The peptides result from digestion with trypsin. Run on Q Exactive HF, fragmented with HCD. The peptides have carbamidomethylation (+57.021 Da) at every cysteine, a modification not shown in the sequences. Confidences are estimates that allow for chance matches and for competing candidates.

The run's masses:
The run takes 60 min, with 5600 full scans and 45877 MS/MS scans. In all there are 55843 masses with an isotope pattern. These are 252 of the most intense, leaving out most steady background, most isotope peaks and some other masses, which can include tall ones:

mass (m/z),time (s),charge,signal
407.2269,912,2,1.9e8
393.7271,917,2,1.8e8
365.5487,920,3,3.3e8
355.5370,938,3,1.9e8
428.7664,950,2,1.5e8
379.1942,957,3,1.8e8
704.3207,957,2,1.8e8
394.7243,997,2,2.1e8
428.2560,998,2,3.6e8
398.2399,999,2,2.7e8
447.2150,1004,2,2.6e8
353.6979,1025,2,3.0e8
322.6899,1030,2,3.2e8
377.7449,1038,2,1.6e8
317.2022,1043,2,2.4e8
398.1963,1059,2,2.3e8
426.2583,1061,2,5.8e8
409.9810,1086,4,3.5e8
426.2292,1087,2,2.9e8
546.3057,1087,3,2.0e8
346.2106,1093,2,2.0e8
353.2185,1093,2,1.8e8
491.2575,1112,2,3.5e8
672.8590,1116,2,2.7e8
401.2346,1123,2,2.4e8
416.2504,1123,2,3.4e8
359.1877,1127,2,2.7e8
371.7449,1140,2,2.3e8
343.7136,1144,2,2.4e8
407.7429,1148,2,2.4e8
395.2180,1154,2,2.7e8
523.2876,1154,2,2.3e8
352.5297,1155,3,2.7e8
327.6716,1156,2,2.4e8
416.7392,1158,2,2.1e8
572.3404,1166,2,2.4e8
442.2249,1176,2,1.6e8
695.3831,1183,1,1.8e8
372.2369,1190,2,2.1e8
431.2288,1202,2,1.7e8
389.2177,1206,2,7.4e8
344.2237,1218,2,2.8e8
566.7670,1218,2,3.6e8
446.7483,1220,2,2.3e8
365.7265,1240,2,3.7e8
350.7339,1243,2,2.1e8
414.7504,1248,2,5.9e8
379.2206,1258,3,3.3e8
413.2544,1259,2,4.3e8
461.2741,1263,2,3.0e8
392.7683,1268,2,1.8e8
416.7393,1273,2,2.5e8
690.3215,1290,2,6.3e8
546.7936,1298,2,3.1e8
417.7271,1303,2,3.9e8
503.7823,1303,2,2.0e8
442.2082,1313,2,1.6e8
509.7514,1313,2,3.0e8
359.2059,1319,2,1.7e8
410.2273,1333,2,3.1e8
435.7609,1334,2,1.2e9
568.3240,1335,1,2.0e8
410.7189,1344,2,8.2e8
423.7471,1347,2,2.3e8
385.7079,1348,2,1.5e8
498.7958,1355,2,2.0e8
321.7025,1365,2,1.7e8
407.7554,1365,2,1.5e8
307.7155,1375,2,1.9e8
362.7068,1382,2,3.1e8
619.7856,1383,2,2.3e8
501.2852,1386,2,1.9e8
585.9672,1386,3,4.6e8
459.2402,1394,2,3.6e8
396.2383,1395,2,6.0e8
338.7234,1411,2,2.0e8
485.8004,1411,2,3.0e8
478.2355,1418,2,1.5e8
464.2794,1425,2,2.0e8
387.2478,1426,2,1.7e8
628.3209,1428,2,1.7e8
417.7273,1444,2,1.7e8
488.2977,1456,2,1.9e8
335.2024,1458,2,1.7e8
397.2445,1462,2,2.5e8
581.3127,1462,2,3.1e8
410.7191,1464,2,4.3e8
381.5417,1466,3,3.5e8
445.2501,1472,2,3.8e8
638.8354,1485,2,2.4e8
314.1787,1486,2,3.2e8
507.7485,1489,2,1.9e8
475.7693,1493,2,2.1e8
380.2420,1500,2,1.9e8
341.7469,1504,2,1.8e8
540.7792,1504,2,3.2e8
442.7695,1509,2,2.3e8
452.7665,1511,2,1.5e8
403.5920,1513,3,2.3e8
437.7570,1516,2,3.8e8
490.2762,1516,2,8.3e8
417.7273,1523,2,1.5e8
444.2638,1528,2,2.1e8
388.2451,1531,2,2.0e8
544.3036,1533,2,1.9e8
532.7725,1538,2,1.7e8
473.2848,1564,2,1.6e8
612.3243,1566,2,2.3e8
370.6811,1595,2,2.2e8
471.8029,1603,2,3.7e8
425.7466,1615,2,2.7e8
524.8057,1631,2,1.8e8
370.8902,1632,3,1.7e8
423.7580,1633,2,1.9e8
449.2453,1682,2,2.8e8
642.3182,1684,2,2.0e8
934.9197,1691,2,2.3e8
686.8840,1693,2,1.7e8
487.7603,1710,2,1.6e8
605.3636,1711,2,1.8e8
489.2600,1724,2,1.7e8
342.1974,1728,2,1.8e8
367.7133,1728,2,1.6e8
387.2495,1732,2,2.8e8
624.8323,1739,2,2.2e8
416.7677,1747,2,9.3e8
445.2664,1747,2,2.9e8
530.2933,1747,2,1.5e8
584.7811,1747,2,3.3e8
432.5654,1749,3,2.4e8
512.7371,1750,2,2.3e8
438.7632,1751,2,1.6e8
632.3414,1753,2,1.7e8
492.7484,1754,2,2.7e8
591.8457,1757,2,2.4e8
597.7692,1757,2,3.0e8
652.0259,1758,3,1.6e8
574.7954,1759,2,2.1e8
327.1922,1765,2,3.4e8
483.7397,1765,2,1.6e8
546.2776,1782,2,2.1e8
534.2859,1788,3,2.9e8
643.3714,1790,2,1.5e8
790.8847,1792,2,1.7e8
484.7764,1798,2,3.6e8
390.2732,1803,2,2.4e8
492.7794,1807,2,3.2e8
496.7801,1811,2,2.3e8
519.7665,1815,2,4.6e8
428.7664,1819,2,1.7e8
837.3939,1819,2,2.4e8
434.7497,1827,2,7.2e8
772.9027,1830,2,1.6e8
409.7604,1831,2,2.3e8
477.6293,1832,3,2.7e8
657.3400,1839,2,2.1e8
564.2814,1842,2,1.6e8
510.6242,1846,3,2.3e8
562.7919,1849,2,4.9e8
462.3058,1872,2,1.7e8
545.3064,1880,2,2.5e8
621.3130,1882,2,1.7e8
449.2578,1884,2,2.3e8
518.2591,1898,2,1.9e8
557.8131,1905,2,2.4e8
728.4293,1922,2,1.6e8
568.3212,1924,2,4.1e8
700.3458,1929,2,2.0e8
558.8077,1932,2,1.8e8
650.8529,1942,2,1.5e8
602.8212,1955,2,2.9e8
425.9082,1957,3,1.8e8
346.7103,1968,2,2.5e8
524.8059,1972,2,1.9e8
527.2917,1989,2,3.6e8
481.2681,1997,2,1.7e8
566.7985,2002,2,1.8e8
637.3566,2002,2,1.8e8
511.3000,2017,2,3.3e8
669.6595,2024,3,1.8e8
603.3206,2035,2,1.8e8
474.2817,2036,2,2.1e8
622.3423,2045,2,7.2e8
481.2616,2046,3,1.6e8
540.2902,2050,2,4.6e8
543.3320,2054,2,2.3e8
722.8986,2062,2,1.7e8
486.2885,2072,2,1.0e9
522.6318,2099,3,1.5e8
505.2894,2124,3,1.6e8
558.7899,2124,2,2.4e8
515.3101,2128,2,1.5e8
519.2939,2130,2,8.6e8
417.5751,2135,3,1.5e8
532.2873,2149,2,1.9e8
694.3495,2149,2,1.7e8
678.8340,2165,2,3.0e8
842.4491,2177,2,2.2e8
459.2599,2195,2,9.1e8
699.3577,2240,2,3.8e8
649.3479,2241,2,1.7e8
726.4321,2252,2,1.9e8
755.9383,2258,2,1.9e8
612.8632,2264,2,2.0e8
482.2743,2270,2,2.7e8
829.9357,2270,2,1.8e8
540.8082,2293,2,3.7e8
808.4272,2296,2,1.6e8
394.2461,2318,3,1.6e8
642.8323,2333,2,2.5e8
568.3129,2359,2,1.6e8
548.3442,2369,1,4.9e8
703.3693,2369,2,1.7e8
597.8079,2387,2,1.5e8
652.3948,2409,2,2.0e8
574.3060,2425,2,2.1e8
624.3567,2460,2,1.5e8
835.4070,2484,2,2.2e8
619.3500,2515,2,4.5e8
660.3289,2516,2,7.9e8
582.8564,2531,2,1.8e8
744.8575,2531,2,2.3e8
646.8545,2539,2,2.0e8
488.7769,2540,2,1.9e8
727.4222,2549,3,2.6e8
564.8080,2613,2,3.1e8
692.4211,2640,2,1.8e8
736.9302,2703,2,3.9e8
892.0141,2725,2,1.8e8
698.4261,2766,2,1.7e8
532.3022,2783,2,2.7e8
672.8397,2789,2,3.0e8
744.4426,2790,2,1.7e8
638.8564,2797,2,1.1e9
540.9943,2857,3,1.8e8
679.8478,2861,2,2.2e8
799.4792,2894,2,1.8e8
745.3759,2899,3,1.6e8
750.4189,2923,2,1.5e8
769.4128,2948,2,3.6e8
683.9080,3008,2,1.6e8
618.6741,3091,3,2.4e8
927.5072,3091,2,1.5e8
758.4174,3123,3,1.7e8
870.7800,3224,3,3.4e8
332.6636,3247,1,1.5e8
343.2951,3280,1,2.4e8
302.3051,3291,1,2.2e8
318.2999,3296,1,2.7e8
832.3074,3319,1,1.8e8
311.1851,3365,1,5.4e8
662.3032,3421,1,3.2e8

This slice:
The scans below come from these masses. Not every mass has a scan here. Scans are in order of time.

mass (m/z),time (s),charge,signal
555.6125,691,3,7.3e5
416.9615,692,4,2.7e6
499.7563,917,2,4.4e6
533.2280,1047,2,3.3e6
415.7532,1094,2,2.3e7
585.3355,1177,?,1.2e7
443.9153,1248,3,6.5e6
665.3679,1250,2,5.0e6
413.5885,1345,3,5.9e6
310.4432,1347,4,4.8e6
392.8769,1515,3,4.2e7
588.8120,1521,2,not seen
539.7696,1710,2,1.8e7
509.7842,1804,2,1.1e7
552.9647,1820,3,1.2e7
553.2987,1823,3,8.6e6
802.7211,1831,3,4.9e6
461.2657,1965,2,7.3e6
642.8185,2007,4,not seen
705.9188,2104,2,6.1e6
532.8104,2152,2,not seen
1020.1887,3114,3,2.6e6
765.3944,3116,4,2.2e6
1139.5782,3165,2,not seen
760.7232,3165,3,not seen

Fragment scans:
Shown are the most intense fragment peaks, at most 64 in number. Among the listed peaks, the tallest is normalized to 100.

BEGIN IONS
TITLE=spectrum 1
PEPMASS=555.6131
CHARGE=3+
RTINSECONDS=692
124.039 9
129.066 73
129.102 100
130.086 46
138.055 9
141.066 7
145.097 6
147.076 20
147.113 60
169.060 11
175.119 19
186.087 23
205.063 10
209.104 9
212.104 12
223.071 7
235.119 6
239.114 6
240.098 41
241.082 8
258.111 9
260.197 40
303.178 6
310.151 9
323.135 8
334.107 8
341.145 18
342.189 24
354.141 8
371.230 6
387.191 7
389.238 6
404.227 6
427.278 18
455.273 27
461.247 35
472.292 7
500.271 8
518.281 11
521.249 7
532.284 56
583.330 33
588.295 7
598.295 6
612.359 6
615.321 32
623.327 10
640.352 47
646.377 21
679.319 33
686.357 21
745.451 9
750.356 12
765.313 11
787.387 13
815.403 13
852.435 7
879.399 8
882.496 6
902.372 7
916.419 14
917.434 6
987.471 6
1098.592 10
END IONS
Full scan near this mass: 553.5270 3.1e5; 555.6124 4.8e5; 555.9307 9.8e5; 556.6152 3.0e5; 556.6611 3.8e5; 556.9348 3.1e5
Proposed peptide: EQTAHTDHVKEELK (high)
Peak identities: 129.102 -> y1-H2O | 147.113 -> y1 | 130.086 -> y1-NH3 | 240.098 -> b2-H2O | 260.197 -> y2 | 646.377 -> y5 | 341.145 -> b3-H2O | 765.313 -> b7-H2O | 518.281 -> y4 | 1098.592 -> y9 | 310.151 -> TAH internal | 745.451 -> y6 | 258.111 -> b2 | 241.082 -> b2-NH3 | 500.271 -> y4-H2O | 354.141 -> HTD internal | 902.372 -> b8-H2O | 371.230 -> y3-H2O | 882.496 -> y7 | 389.238 -> y3

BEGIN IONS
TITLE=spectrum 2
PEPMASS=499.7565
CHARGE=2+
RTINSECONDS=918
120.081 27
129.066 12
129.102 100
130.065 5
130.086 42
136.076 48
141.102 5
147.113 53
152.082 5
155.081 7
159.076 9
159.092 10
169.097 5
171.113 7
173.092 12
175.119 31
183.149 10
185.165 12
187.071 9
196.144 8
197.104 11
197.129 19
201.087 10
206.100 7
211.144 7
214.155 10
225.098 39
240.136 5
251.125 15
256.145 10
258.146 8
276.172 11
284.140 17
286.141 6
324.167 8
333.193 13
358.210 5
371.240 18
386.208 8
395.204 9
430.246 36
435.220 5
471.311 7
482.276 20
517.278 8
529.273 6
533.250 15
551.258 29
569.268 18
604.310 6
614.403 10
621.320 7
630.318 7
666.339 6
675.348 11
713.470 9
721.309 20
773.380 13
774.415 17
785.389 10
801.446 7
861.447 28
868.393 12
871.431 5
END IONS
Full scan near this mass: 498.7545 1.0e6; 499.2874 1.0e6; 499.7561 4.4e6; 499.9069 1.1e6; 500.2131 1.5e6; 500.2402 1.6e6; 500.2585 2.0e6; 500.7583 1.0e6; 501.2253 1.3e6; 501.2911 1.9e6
Proposed peptide: HSVASSPWK (high)
Peak identities: 129.102 -> y1-H2O | 147.113 -> y1 | 130.086 -> y1-NH3 | 225.098 -> b2 | 430.246 -> y3 | 551.258 -> b6-H2O | 861.447 -> y8 | 569.268 -> b6 | 774.415 -> y7 | 333.193 -> y2 | 197.104 -> a2 | 675.348 -> y6 | 159.092 -> W immonium | 395.204 -> b4 | 258.146 -> SVA internal | 517.278 -> y4 | 324.167 -> b3 | 604.310 -> y5 | 240.136 -> SVA-H2O internal

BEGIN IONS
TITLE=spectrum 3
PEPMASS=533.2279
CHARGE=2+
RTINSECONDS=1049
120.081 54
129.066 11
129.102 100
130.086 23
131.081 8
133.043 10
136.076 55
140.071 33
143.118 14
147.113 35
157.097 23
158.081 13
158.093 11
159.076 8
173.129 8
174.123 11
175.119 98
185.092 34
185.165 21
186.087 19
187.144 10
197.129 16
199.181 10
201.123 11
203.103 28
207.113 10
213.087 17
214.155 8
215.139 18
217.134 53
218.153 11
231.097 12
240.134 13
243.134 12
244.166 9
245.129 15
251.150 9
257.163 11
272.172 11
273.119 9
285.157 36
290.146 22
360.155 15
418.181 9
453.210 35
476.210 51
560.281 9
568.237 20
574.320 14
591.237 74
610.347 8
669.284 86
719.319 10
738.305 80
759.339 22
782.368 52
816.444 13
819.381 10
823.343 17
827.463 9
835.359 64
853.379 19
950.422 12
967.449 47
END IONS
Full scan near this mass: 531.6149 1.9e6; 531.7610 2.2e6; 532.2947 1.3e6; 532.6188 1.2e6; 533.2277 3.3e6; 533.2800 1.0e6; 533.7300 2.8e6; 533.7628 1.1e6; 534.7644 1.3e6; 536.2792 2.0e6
Proposed peptide: ETPFDGEDR (high)
Peak identities: 175.119 -> y1 | 738.305 -> y6 | 591.237 -> y5 | 835.359 -> y7 | 120.081 -> F immonium | 476.210 -> y4 | 203.103 -> a2 | 290.146 -> y2 | 213.087 -> b2-H2O | 360.155 -> PFD internal | 231.097 -> b2 | 158.093 -> y1-NH3 | 418.181 -> y7++ | 273.119 -> y2-NH3

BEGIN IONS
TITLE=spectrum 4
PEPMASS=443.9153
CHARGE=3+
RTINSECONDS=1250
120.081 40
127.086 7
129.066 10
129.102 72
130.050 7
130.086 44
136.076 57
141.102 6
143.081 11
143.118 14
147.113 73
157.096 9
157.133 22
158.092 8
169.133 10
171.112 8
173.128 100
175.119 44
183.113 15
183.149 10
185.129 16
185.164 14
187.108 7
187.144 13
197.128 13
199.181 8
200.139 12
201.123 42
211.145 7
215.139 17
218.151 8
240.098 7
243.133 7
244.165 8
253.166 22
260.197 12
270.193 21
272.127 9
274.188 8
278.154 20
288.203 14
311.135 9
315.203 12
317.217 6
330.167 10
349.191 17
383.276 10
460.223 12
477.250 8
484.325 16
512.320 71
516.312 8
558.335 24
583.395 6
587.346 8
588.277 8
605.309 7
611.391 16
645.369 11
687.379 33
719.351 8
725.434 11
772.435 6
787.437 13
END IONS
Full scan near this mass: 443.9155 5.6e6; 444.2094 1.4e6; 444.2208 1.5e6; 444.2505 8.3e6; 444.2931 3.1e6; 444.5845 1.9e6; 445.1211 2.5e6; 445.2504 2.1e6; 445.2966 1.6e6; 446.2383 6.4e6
Proposed peptide: LRLEVNQQAMK (high)
Peak identities: 147.113 -> y1 | 129.102 -> y1-H2O | 512.320 -> b4 | 130.086 -> y1-NH3 | 253.166 -> b2-NH3 | 270.193 -> b2 | 278.154 -> y2 | 349.191 -> y3 | 611.391 -> b5 | 484.325 -> a4 | 460.223 -> y4-NH3 | 725.434 -> b6 | 383.276 -> b3 | 477.250 -> y4 | 719.351 -> y6 | 588.277 -> y5-NH3 | 127.086 -> b2-NH3++ | 605.309 -> y5 | 583.395 -> a5

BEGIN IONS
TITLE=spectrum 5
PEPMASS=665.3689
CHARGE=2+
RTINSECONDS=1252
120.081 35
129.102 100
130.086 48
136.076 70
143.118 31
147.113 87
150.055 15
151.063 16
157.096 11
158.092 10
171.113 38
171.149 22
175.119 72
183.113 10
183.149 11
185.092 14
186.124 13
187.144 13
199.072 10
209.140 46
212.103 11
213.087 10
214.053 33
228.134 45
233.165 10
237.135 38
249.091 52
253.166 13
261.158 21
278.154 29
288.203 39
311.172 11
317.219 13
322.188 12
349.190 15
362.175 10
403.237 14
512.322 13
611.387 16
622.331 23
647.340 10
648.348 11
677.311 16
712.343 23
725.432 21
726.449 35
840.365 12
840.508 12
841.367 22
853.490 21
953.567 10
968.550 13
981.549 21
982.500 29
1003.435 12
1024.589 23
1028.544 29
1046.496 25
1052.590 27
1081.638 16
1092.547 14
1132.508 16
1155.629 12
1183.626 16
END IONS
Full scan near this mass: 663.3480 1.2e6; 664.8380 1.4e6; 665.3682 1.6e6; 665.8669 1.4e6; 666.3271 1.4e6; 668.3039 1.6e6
Same neutral mass as scan 4, at another charge and at about the same time. Recurring here: that scan's b4, b5, b6, y1, y2 and y3.
Proposed peptide: LRLEVNQQAMK (high)
Peak identities: 129.102 -> y1-H2O | 147.113 -> y1 | 130.086 -> y1-NH3 | 278.154 -> y2 | 1052.590 -> b9 | 1024.589 -> a9 | 853.490 -> b7 | 725.432 -> b6 | 981.549 -> b8 | 1183.626 -> b10 | 611.387 -> b5 | 349.190 -> y3 | 253.166 -> b2-NH3 | 512.322 -> b4 | 1155.629 -> a10

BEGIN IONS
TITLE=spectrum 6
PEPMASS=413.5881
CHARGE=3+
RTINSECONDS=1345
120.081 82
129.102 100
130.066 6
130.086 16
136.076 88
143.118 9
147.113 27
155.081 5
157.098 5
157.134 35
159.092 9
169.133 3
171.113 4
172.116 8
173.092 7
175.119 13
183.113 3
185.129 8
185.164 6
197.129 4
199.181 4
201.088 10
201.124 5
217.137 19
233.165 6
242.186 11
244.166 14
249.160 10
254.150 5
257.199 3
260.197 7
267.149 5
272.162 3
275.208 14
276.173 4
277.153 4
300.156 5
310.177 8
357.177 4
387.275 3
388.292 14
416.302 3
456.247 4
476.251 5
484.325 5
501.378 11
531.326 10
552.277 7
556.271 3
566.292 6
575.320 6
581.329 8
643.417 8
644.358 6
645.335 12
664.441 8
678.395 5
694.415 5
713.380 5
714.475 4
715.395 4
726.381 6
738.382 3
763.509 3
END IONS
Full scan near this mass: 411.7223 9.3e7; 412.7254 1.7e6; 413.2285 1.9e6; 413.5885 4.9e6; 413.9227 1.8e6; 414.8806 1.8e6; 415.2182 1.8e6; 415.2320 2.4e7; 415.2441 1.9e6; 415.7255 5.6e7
Proposed peptide: FKAEVYILKK (high)
Peak identities: 129.102 -> y1-H2O | 136.076 -> Y immonium | 120.081 -> F immonium | 147.113 -> y1 | 130.086 -> y1-NH3 | 388.292 -> y3 | 275.208 -> y2 | 501.378 -> y4 | 664.441 -> y5 | 575.320 -> b5 | 300.156 -> AEV internal | 476.251 -> b4 | 276.173 -> b2 | 763.509 -> y6 | 738.382 -> b6 | 257.199 -> y2-H2O

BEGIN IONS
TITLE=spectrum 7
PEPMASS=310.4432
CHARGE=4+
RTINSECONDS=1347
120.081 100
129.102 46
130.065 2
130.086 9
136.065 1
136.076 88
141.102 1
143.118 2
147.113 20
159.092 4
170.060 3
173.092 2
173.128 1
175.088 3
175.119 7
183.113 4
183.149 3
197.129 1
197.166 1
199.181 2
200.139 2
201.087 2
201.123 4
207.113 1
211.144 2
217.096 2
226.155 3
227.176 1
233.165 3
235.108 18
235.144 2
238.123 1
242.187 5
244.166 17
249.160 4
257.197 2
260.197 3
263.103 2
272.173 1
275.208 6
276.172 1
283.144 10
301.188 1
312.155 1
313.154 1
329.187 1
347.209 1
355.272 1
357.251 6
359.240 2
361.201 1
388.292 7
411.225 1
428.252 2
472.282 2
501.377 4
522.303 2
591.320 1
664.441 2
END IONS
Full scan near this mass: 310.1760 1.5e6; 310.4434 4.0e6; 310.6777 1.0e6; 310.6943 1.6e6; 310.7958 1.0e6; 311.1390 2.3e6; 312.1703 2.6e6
Same neutral mass as scan 6, at another charge and at about the same time. Recurring here: that scan's b2, y1, y2, y3, y4 and y5.
Proposed peptide: FKAEVYILKK (high)
Peak identities: 120.081 -> F immonium | 136.076 -> Y immonium | 129.102 -> y1-H2O | 147.113 -> y1 | 130.086 -> y1-NH3 | 388.292 -> y3 | 275.208 -> y2 | 242.187 -> LK internal | 501.377 -> y4 | 173.092 -> AE-CO internal | 428.252 -> KAEV internal | 201.087 -> AE internal | 199.181 -> IL-CO internal | 200.139 -> KA internal | 664.441 -> y5 | 257.197 -> y2-H2O | 276.172 -> b2 | 355.272 -> ILK internal | 227.176 -> IL internal | 347.209 -> b3

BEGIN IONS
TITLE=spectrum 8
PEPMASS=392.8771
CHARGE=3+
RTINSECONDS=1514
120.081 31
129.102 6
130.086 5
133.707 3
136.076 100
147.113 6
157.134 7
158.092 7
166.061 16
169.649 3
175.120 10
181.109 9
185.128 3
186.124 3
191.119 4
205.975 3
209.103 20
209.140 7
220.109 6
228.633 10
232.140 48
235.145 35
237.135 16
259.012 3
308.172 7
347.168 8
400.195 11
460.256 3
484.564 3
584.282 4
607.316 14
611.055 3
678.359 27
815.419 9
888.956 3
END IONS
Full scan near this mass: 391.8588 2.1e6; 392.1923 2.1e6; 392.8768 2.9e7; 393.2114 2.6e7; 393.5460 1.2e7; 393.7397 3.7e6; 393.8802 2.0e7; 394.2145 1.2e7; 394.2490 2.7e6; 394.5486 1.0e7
Proposed peptide: VYVHAFLDGR (high)
Peak identities: 136.076 -> Y immonium | 232.140 -> y2 | 235.145 -> a2 | 120.081 -> F immonium | 678.359 -> y6 | 209.103 -> HA internal | 237.135 -> VH internal | 607.316 -> y5 | 175.120 -> y1 | 815.419 -> y7 | 181.109 -> HA-CO internal | 347.168 -> y3 | 158.092 -> y1-NH3 | 209.140 -> VH-CO internal | 308.172 -> VHA internal | 460.256 -> y4

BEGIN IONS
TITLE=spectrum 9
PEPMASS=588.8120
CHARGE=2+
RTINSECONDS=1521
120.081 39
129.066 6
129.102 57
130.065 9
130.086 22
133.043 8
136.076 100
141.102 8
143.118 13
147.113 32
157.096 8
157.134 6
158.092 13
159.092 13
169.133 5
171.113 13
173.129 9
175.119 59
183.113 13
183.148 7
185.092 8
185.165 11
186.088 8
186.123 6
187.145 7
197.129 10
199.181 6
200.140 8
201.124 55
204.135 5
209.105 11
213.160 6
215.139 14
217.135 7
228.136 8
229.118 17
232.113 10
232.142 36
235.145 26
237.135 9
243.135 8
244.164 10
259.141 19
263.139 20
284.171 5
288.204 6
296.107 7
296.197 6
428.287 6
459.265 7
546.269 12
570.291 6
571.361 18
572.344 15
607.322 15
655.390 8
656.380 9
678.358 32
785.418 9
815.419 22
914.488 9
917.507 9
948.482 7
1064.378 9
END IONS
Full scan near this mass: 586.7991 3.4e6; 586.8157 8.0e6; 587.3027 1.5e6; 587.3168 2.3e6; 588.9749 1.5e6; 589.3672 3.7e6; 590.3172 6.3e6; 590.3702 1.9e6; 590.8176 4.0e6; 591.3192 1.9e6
The same neutral mass as scan 8, in a different charge state and at about the same time. Shared peaks include scan 8's y1, y2, y5, y6 and y7.
Proposed peptide: VYVHAFLDGR (high)
Peak identities: 136.076 -> Y immonium | 175.119 -> y1 | 120.081 -> F immonium | 232.142 -> y2 | 678.358 -> y6 | 235.145 -> a2 | 815.419 -> y7 | 263.139 -> b2 | 607.322 -> y5 | 158.092 -> y1-NH3 | 914.488 -> y8

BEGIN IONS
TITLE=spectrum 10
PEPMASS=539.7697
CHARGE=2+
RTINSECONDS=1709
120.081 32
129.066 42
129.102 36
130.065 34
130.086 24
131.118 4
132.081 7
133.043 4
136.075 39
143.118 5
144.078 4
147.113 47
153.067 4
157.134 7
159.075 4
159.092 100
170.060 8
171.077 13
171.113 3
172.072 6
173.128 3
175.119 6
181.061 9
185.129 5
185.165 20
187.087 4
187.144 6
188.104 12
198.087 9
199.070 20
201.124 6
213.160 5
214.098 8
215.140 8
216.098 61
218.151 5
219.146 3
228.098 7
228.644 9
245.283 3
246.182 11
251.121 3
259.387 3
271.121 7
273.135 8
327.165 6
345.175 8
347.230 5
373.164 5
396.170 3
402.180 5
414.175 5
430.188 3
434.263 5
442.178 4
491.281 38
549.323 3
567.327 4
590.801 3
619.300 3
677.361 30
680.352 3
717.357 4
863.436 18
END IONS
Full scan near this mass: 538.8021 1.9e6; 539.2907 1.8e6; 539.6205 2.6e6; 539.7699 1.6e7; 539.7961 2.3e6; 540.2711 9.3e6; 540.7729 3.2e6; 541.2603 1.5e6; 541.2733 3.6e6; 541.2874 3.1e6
Proposed peptide: TNWWGSTVK (high)
Peak identities: 159.092 -> W immonium | 216.098 -> b2 | 147.113 -> y1 | 491.281 -> y5 | 129.102 -> y1-H2O | 677.361 -> y6 | 130.086 -> y1-NH3 | 199.070 -> b2-NH3 | 863.436 -> y7 | 188.104 -> a2 | 246.182 -> y2 | 198.087 -> b2-H2O | 345.175 -> GSTV internal | 201.124 -> TV internal | 347.230 -> y3 | 434.263 -> y4 | 402.180 -> b3 | 373.164 -> WW internal | 173.128 -> TV-CO internal | 430.188 -> WWG internal

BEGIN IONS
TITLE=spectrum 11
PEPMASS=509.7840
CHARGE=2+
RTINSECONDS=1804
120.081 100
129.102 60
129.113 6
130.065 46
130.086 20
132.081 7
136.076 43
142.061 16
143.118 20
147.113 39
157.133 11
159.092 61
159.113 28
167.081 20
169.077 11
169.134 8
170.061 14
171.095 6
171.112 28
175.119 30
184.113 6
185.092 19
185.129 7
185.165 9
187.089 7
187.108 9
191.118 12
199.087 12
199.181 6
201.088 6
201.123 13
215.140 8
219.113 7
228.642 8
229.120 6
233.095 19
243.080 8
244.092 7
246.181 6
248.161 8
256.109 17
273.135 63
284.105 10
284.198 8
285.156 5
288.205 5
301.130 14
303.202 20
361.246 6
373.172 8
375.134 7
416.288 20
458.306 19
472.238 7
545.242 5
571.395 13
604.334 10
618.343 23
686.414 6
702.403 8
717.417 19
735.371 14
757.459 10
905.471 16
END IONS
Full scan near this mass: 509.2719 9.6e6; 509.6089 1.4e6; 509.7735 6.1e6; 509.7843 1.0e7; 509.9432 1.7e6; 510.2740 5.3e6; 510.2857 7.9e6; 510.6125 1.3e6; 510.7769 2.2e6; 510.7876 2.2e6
Proposed peptide: IGLMNELTK (high)
Peak identities: 129.102 -> y1-H2O | 147.113 -> y1 | 171.112 -> b2 | 130.086 -> y1-NH3 | 143.118 -> a2 | 905.471 -> y8 | 735.371 -> y6 | 604.334 -> y5 | 248.161 -> y2 | 284.198 -> b3 | 361.246 -> y3

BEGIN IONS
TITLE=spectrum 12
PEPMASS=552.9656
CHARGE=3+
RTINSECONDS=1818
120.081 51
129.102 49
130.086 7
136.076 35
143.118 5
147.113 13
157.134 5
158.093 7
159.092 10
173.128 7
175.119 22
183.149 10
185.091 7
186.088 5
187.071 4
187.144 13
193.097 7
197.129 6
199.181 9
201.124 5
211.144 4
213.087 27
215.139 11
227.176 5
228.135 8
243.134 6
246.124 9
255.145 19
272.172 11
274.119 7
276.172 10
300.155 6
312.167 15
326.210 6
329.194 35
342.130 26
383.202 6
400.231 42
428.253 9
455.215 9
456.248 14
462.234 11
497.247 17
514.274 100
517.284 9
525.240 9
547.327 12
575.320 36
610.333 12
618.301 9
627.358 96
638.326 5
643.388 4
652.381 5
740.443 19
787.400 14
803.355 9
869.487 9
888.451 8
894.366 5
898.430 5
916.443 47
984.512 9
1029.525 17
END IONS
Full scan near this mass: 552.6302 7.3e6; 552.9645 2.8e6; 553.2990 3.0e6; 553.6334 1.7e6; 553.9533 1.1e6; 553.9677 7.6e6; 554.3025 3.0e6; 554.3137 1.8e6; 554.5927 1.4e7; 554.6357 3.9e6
Proposed peptide: FKGEIPDEILNAGPR selected as M+1 (high)
Peak identities: 514.274 -> y5 | 627.358 -> y6 | 120.081 -> F immonium | 916.443 -> b8 | 400.231 -> y4 | 575.320 -> b5 | 329.194 -> y3 | 213.087 -> PD internal | 342.130 -> PDE internal | 175.119 -> y1 | 255.145 -> y2-NH3 | 740.443 -> y7 | 497.247 -> y5-NH3 | 1029.525 -> b9 | 312.167 -> y3-NH3 | 787.400 -> b7 | 547.327 -> a5 | 610.333 -> y6-NH3 | 215.139 -> EI-CO internal | 272.172 -> y2 | 462.234 -> b4 | 276.172 -> b2 | 183.149 -> IP-CO internal | 869.487 -> y8 | 984.512 -> y9 | 199.181 -> IL-CO internal | 428.253 -> KGEI internal | 455.215 -> EIPD internal | 888.451 -> a8 | 228.135 -> LN internal | 158.093 -> y1-NH3 | 185.091 -> PD-CO internal | 300.155 -> GEI internal | 383.202 -> y4-NH3 | 243.134 -> EI internal | 898.430 -> b8-H2O | 186.088 -> NA internal | 227.176 -> IL internal | 187.071 -> GE internal | 211.144 -> IP internal

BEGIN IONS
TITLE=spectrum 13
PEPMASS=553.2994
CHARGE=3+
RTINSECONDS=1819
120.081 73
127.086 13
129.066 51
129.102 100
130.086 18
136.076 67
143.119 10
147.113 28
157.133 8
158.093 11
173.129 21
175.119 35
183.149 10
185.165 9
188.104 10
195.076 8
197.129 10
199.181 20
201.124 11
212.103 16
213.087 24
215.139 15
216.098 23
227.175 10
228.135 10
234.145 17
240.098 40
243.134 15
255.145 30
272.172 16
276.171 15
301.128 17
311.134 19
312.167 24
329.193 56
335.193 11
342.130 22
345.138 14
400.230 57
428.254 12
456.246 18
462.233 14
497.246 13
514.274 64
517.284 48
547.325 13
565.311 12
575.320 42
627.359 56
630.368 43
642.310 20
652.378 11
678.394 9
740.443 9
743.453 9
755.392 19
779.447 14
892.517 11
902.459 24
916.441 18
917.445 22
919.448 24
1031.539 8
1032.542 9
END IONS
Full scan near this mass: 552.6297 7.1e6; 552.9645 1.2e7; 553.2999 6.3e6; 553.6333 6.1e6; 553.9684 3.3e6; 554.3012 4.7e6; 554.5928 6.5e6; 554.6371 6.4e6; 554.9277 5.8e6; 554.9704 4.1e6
Proposed peptide: FKGEIPDEILNAGPR selected as M+2 (high)
Peak identities: 120.081 -> F immonium | 514.274 -> y5 | 400.230 -> y4 | 627.359 -> y6 | 329.193 -> y3 | 575.320 -> b5 | 175.119 -> y1 | 255.145 -> y2-NH3 | 312.167 -> y3-NH3 | 917.445 -> b8 isotope | 342.130 -> PDE internal | 916.441 -> b8 | 272.172 -> y2 | 276.171 -> b2 | 462.233 -> b4 | 547.325 -> a5 | 497.246 -> y5-NH3 | 428.254 -> KGEI internal | 158.093 -> y1-NH3 | 740.443 -> y7

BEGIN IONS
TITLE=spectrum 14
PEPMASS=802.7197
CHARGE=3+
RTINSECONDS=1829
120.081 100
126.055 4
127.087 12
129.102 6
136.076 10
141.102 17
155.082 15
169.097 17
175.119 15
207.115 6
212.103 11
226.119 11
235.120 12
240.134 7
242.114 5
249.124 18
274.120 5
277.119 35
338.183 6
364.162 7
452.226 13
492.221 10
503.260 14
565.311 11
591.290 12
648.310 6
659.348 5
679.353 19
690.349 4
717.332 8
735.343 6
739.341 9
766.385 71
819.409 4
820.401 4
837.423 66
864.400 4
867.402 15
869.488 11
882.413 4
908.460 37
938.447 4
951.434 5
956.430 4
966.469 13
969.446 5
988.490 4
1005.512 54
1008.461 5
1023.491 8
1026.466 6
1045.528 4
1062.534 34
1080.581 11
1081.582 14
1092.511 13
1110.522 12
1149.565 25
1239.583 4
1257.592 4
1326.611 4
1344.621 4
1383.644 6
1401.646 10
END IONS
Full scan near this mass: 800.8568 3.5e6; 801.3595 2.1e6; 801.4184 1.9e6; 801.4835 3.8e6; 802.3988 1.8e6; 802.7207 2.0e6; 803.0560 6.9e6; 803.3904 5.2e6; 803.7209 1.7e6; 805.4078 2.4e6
Proposed peptide: FEVPHEQVGSFSGPAASNLNYR (high)
Peak identities: 120.081 -> F immonium | 766.385 -> y6 | 837.423 -> y7 | 1005.512 -> y9 | 908.460 -> y8 | 277.119 -> b2 | 1062.534 -> y10 | 1149.565 -> y11 | 679.353 -> y5 | 249.124 -> a2 | 141.102 -> PA-CO internal | 169.097 -> PA internal | 175.119 -> y1 | 155.082 -> GP internal | 867.402 -> b7 | 503.260 -> y9++ | 452.226 -> y3 | 966.469 -> b8 | 1092.511 -> b10-H2O | 235.120 -> PH internal | 591.290 -> PHEQV internal | 127.087 -> GP-CO internal | 1110.522 -> b10 | 226.119 -> GPA internal | 565.311 -> y4 | 136.076 -> Y immonium | 492.221 -> PHEQ internal | 1401.646 -> b13 | 739.341 -> b6 | 1023.491 -> b9 | 240.134 -> PAA internal | 364.162 -> PHE internal | 338.183 -> y2 | 648.310 -> PHEQVG internal | 242.114 -> SGP internal | 1344.621 -> b12 | 1257.592 -> b11 | 820.401 -> y7-NH3 | 1326.611 -> b12-H2O | 864.400 -> b17++ | 819.409 -> y7-H2O | 988.490 -> y9-NH3 | 1239.583 -> b11-H2O

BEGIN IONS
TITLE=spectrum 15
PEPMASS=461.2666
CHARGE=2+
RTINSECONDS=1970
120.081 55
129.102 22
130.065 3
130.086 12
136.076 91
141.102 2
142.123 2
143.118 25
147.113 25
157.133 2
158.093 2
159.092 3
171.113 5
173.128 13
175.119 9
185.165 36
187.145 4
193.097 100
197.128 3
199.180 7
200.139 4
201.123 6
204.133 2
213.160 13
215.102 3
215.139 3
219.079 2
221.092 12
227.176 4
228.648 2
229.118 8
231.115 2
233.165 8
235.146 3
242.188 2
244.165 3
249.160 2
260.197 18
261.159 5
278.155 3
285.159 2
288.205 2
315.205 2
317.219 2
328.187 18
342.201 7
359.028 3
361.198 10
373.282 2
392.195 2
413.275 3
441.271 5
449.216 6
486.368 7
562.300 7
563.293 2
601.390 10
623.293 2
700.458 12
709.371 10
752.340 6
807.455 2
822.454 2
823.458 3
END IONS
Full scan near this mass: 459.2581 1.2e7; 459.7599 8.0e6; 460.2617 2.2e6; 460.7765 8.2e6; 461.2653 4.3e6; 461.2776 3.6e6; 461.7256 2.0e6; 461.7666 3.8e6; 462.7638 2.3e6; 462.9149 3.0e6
Proposed peptide: VLFLGNMK (high)
Peak identities: 120.081 -> F immonium | 185.165 -> a2 | 147.113 -> y1 | 129.102 -> y1-H2O | 213.160 -> b2 | 130.086 -> y1-NH3 | 709.371 -> y6 | 562.300 -> y5 | 449.216 -> y4 | 278.155 -> y2 | 822.454 -> y7 | 392.195 -> y3
Likely interfering peptide: GYVDLIIK (2+), giving 221.092 -> b2 | 260.197 -> y2 | 373.282 -> y3 | 486.368 -> y4 | 601.390 -> y5 | 700.458 -> y6

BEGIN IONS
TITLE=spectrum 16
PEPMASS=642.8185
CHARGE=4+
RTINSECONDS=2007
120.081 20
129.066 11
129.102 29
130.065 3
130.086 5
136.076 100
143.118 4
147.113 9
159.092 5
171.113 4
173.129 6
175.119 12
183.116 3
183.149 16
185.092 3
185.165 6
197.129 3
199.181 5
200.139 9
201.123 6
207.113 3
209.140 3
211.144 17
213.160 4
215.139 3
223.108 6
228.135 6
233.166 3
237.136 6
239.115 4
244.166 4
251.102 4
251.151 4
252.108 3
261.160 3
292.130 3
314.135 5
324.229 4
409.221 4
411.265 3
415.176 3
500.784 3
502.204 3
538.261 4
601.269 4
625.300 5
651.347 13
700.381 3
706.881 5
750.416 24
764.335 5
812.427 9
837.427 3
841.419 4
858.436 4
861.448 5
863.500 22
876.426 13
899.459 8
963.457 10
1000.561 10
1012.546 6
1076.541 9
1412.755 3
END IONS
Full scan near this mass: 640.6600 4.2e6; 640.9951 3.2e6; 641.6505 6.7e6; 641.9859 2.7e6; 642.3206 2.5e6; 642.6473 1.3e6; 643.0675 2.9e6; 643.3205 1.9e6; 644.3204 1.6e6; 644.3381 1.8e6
Proposed peptide: GAYSYNHVYTPTDVHLVIEYAR (fairly high)
Peak identities: 136.076 -> Y immonium | 750.416 -> y6 | 863.500 -> y7 | 651.347 -> y5 | 175.119 -> y1 | 129.066 -> b2 | 1000.561 -> y8 | 237.136 -> HV internal | 185.165 -> LV-CO internal | 223.108 -> YS-CO internal | 314.135 -> PTD internal | 706.881 -> y12++ | 538.261 -> y4 | 409.221 -> y3 | 251.102 -> YS internal | 213.160 -> LV internal | 251.151 -> HL internal | 502.204 -> SYNH internal | 500.784 -> y8++ | 415.176 -> YNH internal | 1412.755 -> y12 | 252.108 -> NH internal | 209.140 -> HV-CO internal | 292.130 -> b3

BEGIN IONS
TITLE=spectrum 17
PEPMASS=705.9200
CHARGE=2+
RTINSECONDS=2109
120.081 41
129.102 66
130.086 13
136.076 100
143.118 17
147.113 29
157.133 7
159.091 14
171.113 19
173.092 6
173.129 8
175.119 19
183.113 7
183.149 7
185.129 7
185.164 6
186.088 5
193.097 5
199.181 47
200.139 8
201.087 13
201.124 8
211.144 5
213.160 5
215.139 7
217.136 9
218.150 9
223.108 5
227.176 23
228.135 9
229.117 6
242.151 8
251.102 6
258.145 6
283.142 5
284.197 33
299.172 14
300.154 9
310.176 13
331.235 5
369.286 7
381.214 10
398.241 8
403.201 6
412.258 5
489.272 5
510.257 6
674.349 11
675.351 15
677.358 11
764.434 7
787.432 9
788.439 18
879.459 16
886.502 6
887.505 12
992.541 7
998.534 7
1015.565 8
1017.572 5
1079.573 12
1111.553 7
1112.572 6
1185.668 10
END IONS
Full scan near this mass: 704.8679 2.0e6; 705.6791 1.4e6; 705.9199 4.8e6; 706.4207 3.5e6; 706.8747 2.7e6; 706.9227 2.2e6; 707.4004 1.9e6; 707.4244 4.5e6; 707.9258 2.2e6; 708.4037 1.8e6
Proposed peptide: ILGLQVIGQGAVDK (high)
Peak identities: 129.102 -> y1-H2O | 199.181 -> a2 | 284.197 -> b3 | 147.113 -> y1 | 227.176 -> b2 | 299.172 -> GLQ internal | 130.086 -> y1-NH3 | 674.349 -> y7 | 228.135 -> GAV internal | 787.432 -> y8 | 398.241 -> GLQV internal | 886.502 -> y9 | 412.258 -> LGLQ internal | 489.272 -> y5

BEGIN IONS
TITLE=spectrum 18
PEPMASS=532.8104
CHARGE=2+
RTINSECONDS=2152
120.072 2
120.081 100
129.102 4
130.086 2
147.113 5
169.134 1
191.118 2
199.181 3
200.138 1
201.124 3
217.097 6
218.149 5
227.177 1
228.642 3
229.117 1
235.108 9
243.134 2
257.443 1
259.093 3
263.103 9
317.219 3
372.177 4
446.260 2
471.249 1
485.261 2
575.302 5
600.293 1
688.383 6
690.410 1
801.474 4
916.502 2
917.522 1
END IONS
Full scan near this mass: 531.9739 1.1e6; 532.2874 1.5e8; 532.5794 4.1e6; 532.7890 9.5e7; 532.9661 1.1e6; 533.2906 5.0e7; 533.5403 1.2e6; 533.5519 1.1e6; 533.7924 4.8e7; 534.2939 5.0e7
Proposed peptide: unknown
Some peaks fit a peptide that may have been co-isolated: FDILEEVAK (2+), giving 147.113 -> y1 | 218.149 -> y2 | 263.103 -> b2 | 317.219 -> y3 | 446.260 -> y4 | 575.302 -> y5 | 688.383 -> y6 | 801.474 -> y7 | 916.502 -> y8

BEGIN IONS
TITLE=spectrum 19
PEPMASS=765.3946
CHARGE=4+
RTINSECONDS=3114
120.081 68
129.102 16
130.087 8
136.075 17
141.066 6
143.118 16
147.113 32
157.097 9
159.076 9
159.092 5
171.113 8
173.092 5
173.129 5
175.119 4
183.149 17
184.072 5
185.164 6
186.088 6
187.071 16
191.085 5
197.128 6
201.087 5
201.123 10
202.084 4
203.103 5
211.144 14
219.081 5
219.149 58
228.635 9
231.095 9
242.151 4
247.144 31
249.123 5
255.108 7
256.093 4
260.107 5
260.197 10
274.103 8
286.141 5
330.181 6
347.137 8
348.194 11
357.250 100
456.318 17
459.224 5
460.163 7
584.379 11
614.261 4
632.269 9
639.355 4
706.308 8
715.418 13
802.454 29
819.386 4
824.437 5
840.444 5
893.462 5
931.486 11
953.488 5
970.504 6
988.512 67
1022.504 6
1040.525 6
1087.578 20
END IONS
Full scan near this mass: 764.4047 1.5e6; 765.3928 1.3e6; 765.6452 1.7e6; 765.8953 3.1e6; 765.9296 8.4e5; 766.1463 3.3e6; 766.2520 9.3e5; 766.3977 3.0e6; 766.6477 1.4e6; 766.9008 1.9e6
Proposed peptide: VFTENDIEAVIHFAANSLVGESMQVPLK (high)
Peak identities: 357.250 -> y3 | 120.081 -> F immonium | 988.512 -> y9 | 219.149 -> a2 | 147.113 -> y1 | 247.144 -> b2 | 802.454 -> y7 | 1087.578 -> y10 | 456.318 -> y4 | 183.149 -> PL-CO internal | 187.071 -> GE internal | 143.118 -> AV-CO internal | 129.102 -> y1-H2O | 211.144 -> PL internal | 715.418 -> y6 | 931.486 -> y8 | 584.379 -> y5 | 348.194 -> b3 | 260.197 -> y2 | 201.123 -> SL internal | 157.097 -> VG internal | 159.076 -> GE-CO internal | 130.087 -> y1-NH3 | 274.103 -> GES internal | 171.113 -> AV internal | 347.137 -> SMQ internal | 706.308 -> b6 | 330.181 -> b3-H2O | 197.128 -> VP internal | 186.088 -> AN internal | 970.504 -> y9-H2O | 286.141 -> VGE internal | 191.085 -> SM-CO internal | 201.087 -> EA internal | 173.092 -> EA-CO internal | 219.081 -> SM internal | 173.129 -> SL-CO internal | 184.072 -> NS-H2O internal | 459.224 -> b4-H2O | 249.123 -> FT internal | 260.107 -> MQ internal | 819.386 -> b7 | 256.093 -> GES-H2O internal | 202.084 -> NS internal

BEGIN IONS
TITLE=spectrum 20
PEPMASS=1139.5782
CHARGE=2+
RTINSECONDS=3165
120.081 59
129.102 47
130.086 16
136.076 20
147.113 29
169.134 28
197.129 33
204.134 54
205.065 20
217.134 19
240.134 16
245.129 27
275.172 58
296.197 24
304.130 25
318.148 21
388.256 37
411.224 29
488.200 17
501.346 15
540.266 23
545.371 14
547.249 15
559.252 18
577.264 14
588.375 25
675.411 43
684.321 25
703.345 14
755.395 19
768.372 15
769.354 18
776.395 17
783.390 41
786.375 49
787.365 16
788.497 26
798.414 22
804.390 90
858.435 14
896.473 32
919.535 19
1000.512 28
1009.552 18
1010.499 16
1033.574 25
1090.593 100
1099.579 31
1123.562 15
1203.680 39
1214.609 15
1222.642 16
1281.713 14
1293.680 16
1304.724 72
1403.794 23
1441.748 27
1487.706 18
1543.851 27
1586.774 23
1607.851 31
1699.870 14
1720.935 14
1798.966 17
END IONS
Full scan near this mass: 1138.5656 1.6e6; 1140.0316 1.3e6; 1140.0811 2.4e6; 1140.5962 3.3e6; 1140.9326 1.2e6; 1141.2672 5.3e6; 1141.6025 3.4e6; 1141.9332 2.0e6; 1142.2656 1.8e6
Proposed peptide: FSSASPFLCMDLTYITALLK (fairly high)
Peak identities: 120.081 -> F immonium | 129.102 -> y1-H2O | 147.113 -> y1 | 1441.748 -> y12 | 304.130 -> b3-H2O | 136.076 -> Y immonium | 559.252 -> b6-H2O | 1798.966 -> y15 | 130.086 -> y1-NH3 | 1281.713 -> y11 | 545.371 -> y5 | 577.264 -> b6

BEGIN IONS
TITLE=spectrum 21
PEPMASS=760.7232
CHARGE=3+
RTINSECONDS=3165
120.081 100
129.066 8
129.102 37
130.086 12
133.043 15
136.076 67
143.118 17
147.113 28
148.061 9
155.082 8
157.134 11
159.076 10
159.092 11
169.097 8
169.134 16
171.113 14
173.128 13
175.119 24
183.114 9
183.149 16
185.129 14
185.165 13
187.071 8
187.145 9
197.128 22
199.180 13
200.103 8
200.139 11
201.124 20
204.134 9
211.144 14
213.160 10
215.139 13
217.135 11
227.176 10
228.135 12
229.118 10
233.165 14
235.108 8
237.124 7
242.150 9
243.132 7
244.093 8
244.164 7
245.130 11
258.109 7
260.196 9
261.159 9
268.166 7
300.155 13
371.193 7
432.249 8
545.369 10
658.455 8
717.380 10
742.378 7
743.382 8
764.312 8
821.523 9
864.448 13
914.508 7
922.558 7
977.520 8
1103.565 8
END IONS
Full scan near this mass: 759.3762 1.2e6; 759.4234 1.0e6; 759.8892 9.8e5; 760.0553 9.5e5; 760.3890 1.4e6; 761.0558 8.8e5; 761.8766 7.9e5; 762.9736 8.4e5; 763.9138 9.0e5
Proposed peptide: FSSASPFLCMDLTYITALLK selected as M+2 (fairly high)
Peak identities: 120.081 -> F immonium | 136.076 -> Y immonium | 129.102 -> y1-H2O | 147.113 -> y1 | 133.043 -> C(cam) immonium | 130.086 -> y1-NH3 | 545.369 -> y5 | 260.196 -> y2 | 821.523 -> y7 | 187.145 -> y3++ | 658.455 -> y6 | 764.312 -> PFLCMD internal | 235.108 -> b2 | 922.558 -> y8

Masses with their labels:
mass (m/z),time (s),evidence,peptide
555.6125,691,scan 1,EQTAHTDHVKEELK
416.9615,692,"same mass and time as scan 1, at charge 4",EQTAHTDHVKEELK
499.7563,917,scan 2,HSVASSPWK
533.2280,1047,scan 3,ETPFDGEDR
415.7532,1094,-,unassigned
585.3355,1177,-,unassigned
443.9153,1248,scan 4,LRLEVNQQAMK
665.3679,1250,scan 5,LRLEVNQQAMK
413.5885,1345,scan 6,FKAEVYILKK
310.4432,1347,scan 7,FKAEVYILKK
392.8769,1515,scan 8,VYVHAFLDGR
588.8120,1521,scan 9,VYVHAFLDGR
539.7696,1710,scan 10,TNWWGSTVK
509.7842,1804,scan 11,IGLMNELTK
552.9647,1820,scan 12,FKGEIPDEILNAGPR selected as M+1
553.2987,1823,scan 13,FKGEIPDEILNAGPR selected as M+2
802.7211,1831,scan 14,FEVPHEQVGSFSGPAASNLNYR
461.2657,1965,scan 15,VLFLGNMK
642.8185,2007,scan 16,GAYSYNHVYTPTDVHLVIEYAR
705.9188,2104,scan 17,ILGLQVIGQGAVDK
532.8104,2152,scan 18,unassigned
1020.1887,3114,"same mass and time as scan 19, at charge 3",VFTENDIEAVIHFAANSLVGESMQVPLK
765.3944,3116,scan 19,VFTENDIEAVIHFAANSLVGESMQVPLK
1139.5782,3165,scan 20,FSSASPFLCMDLTYITALLK
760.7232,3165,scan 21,FSSASPFLCMDLTYITALLK selected as M+2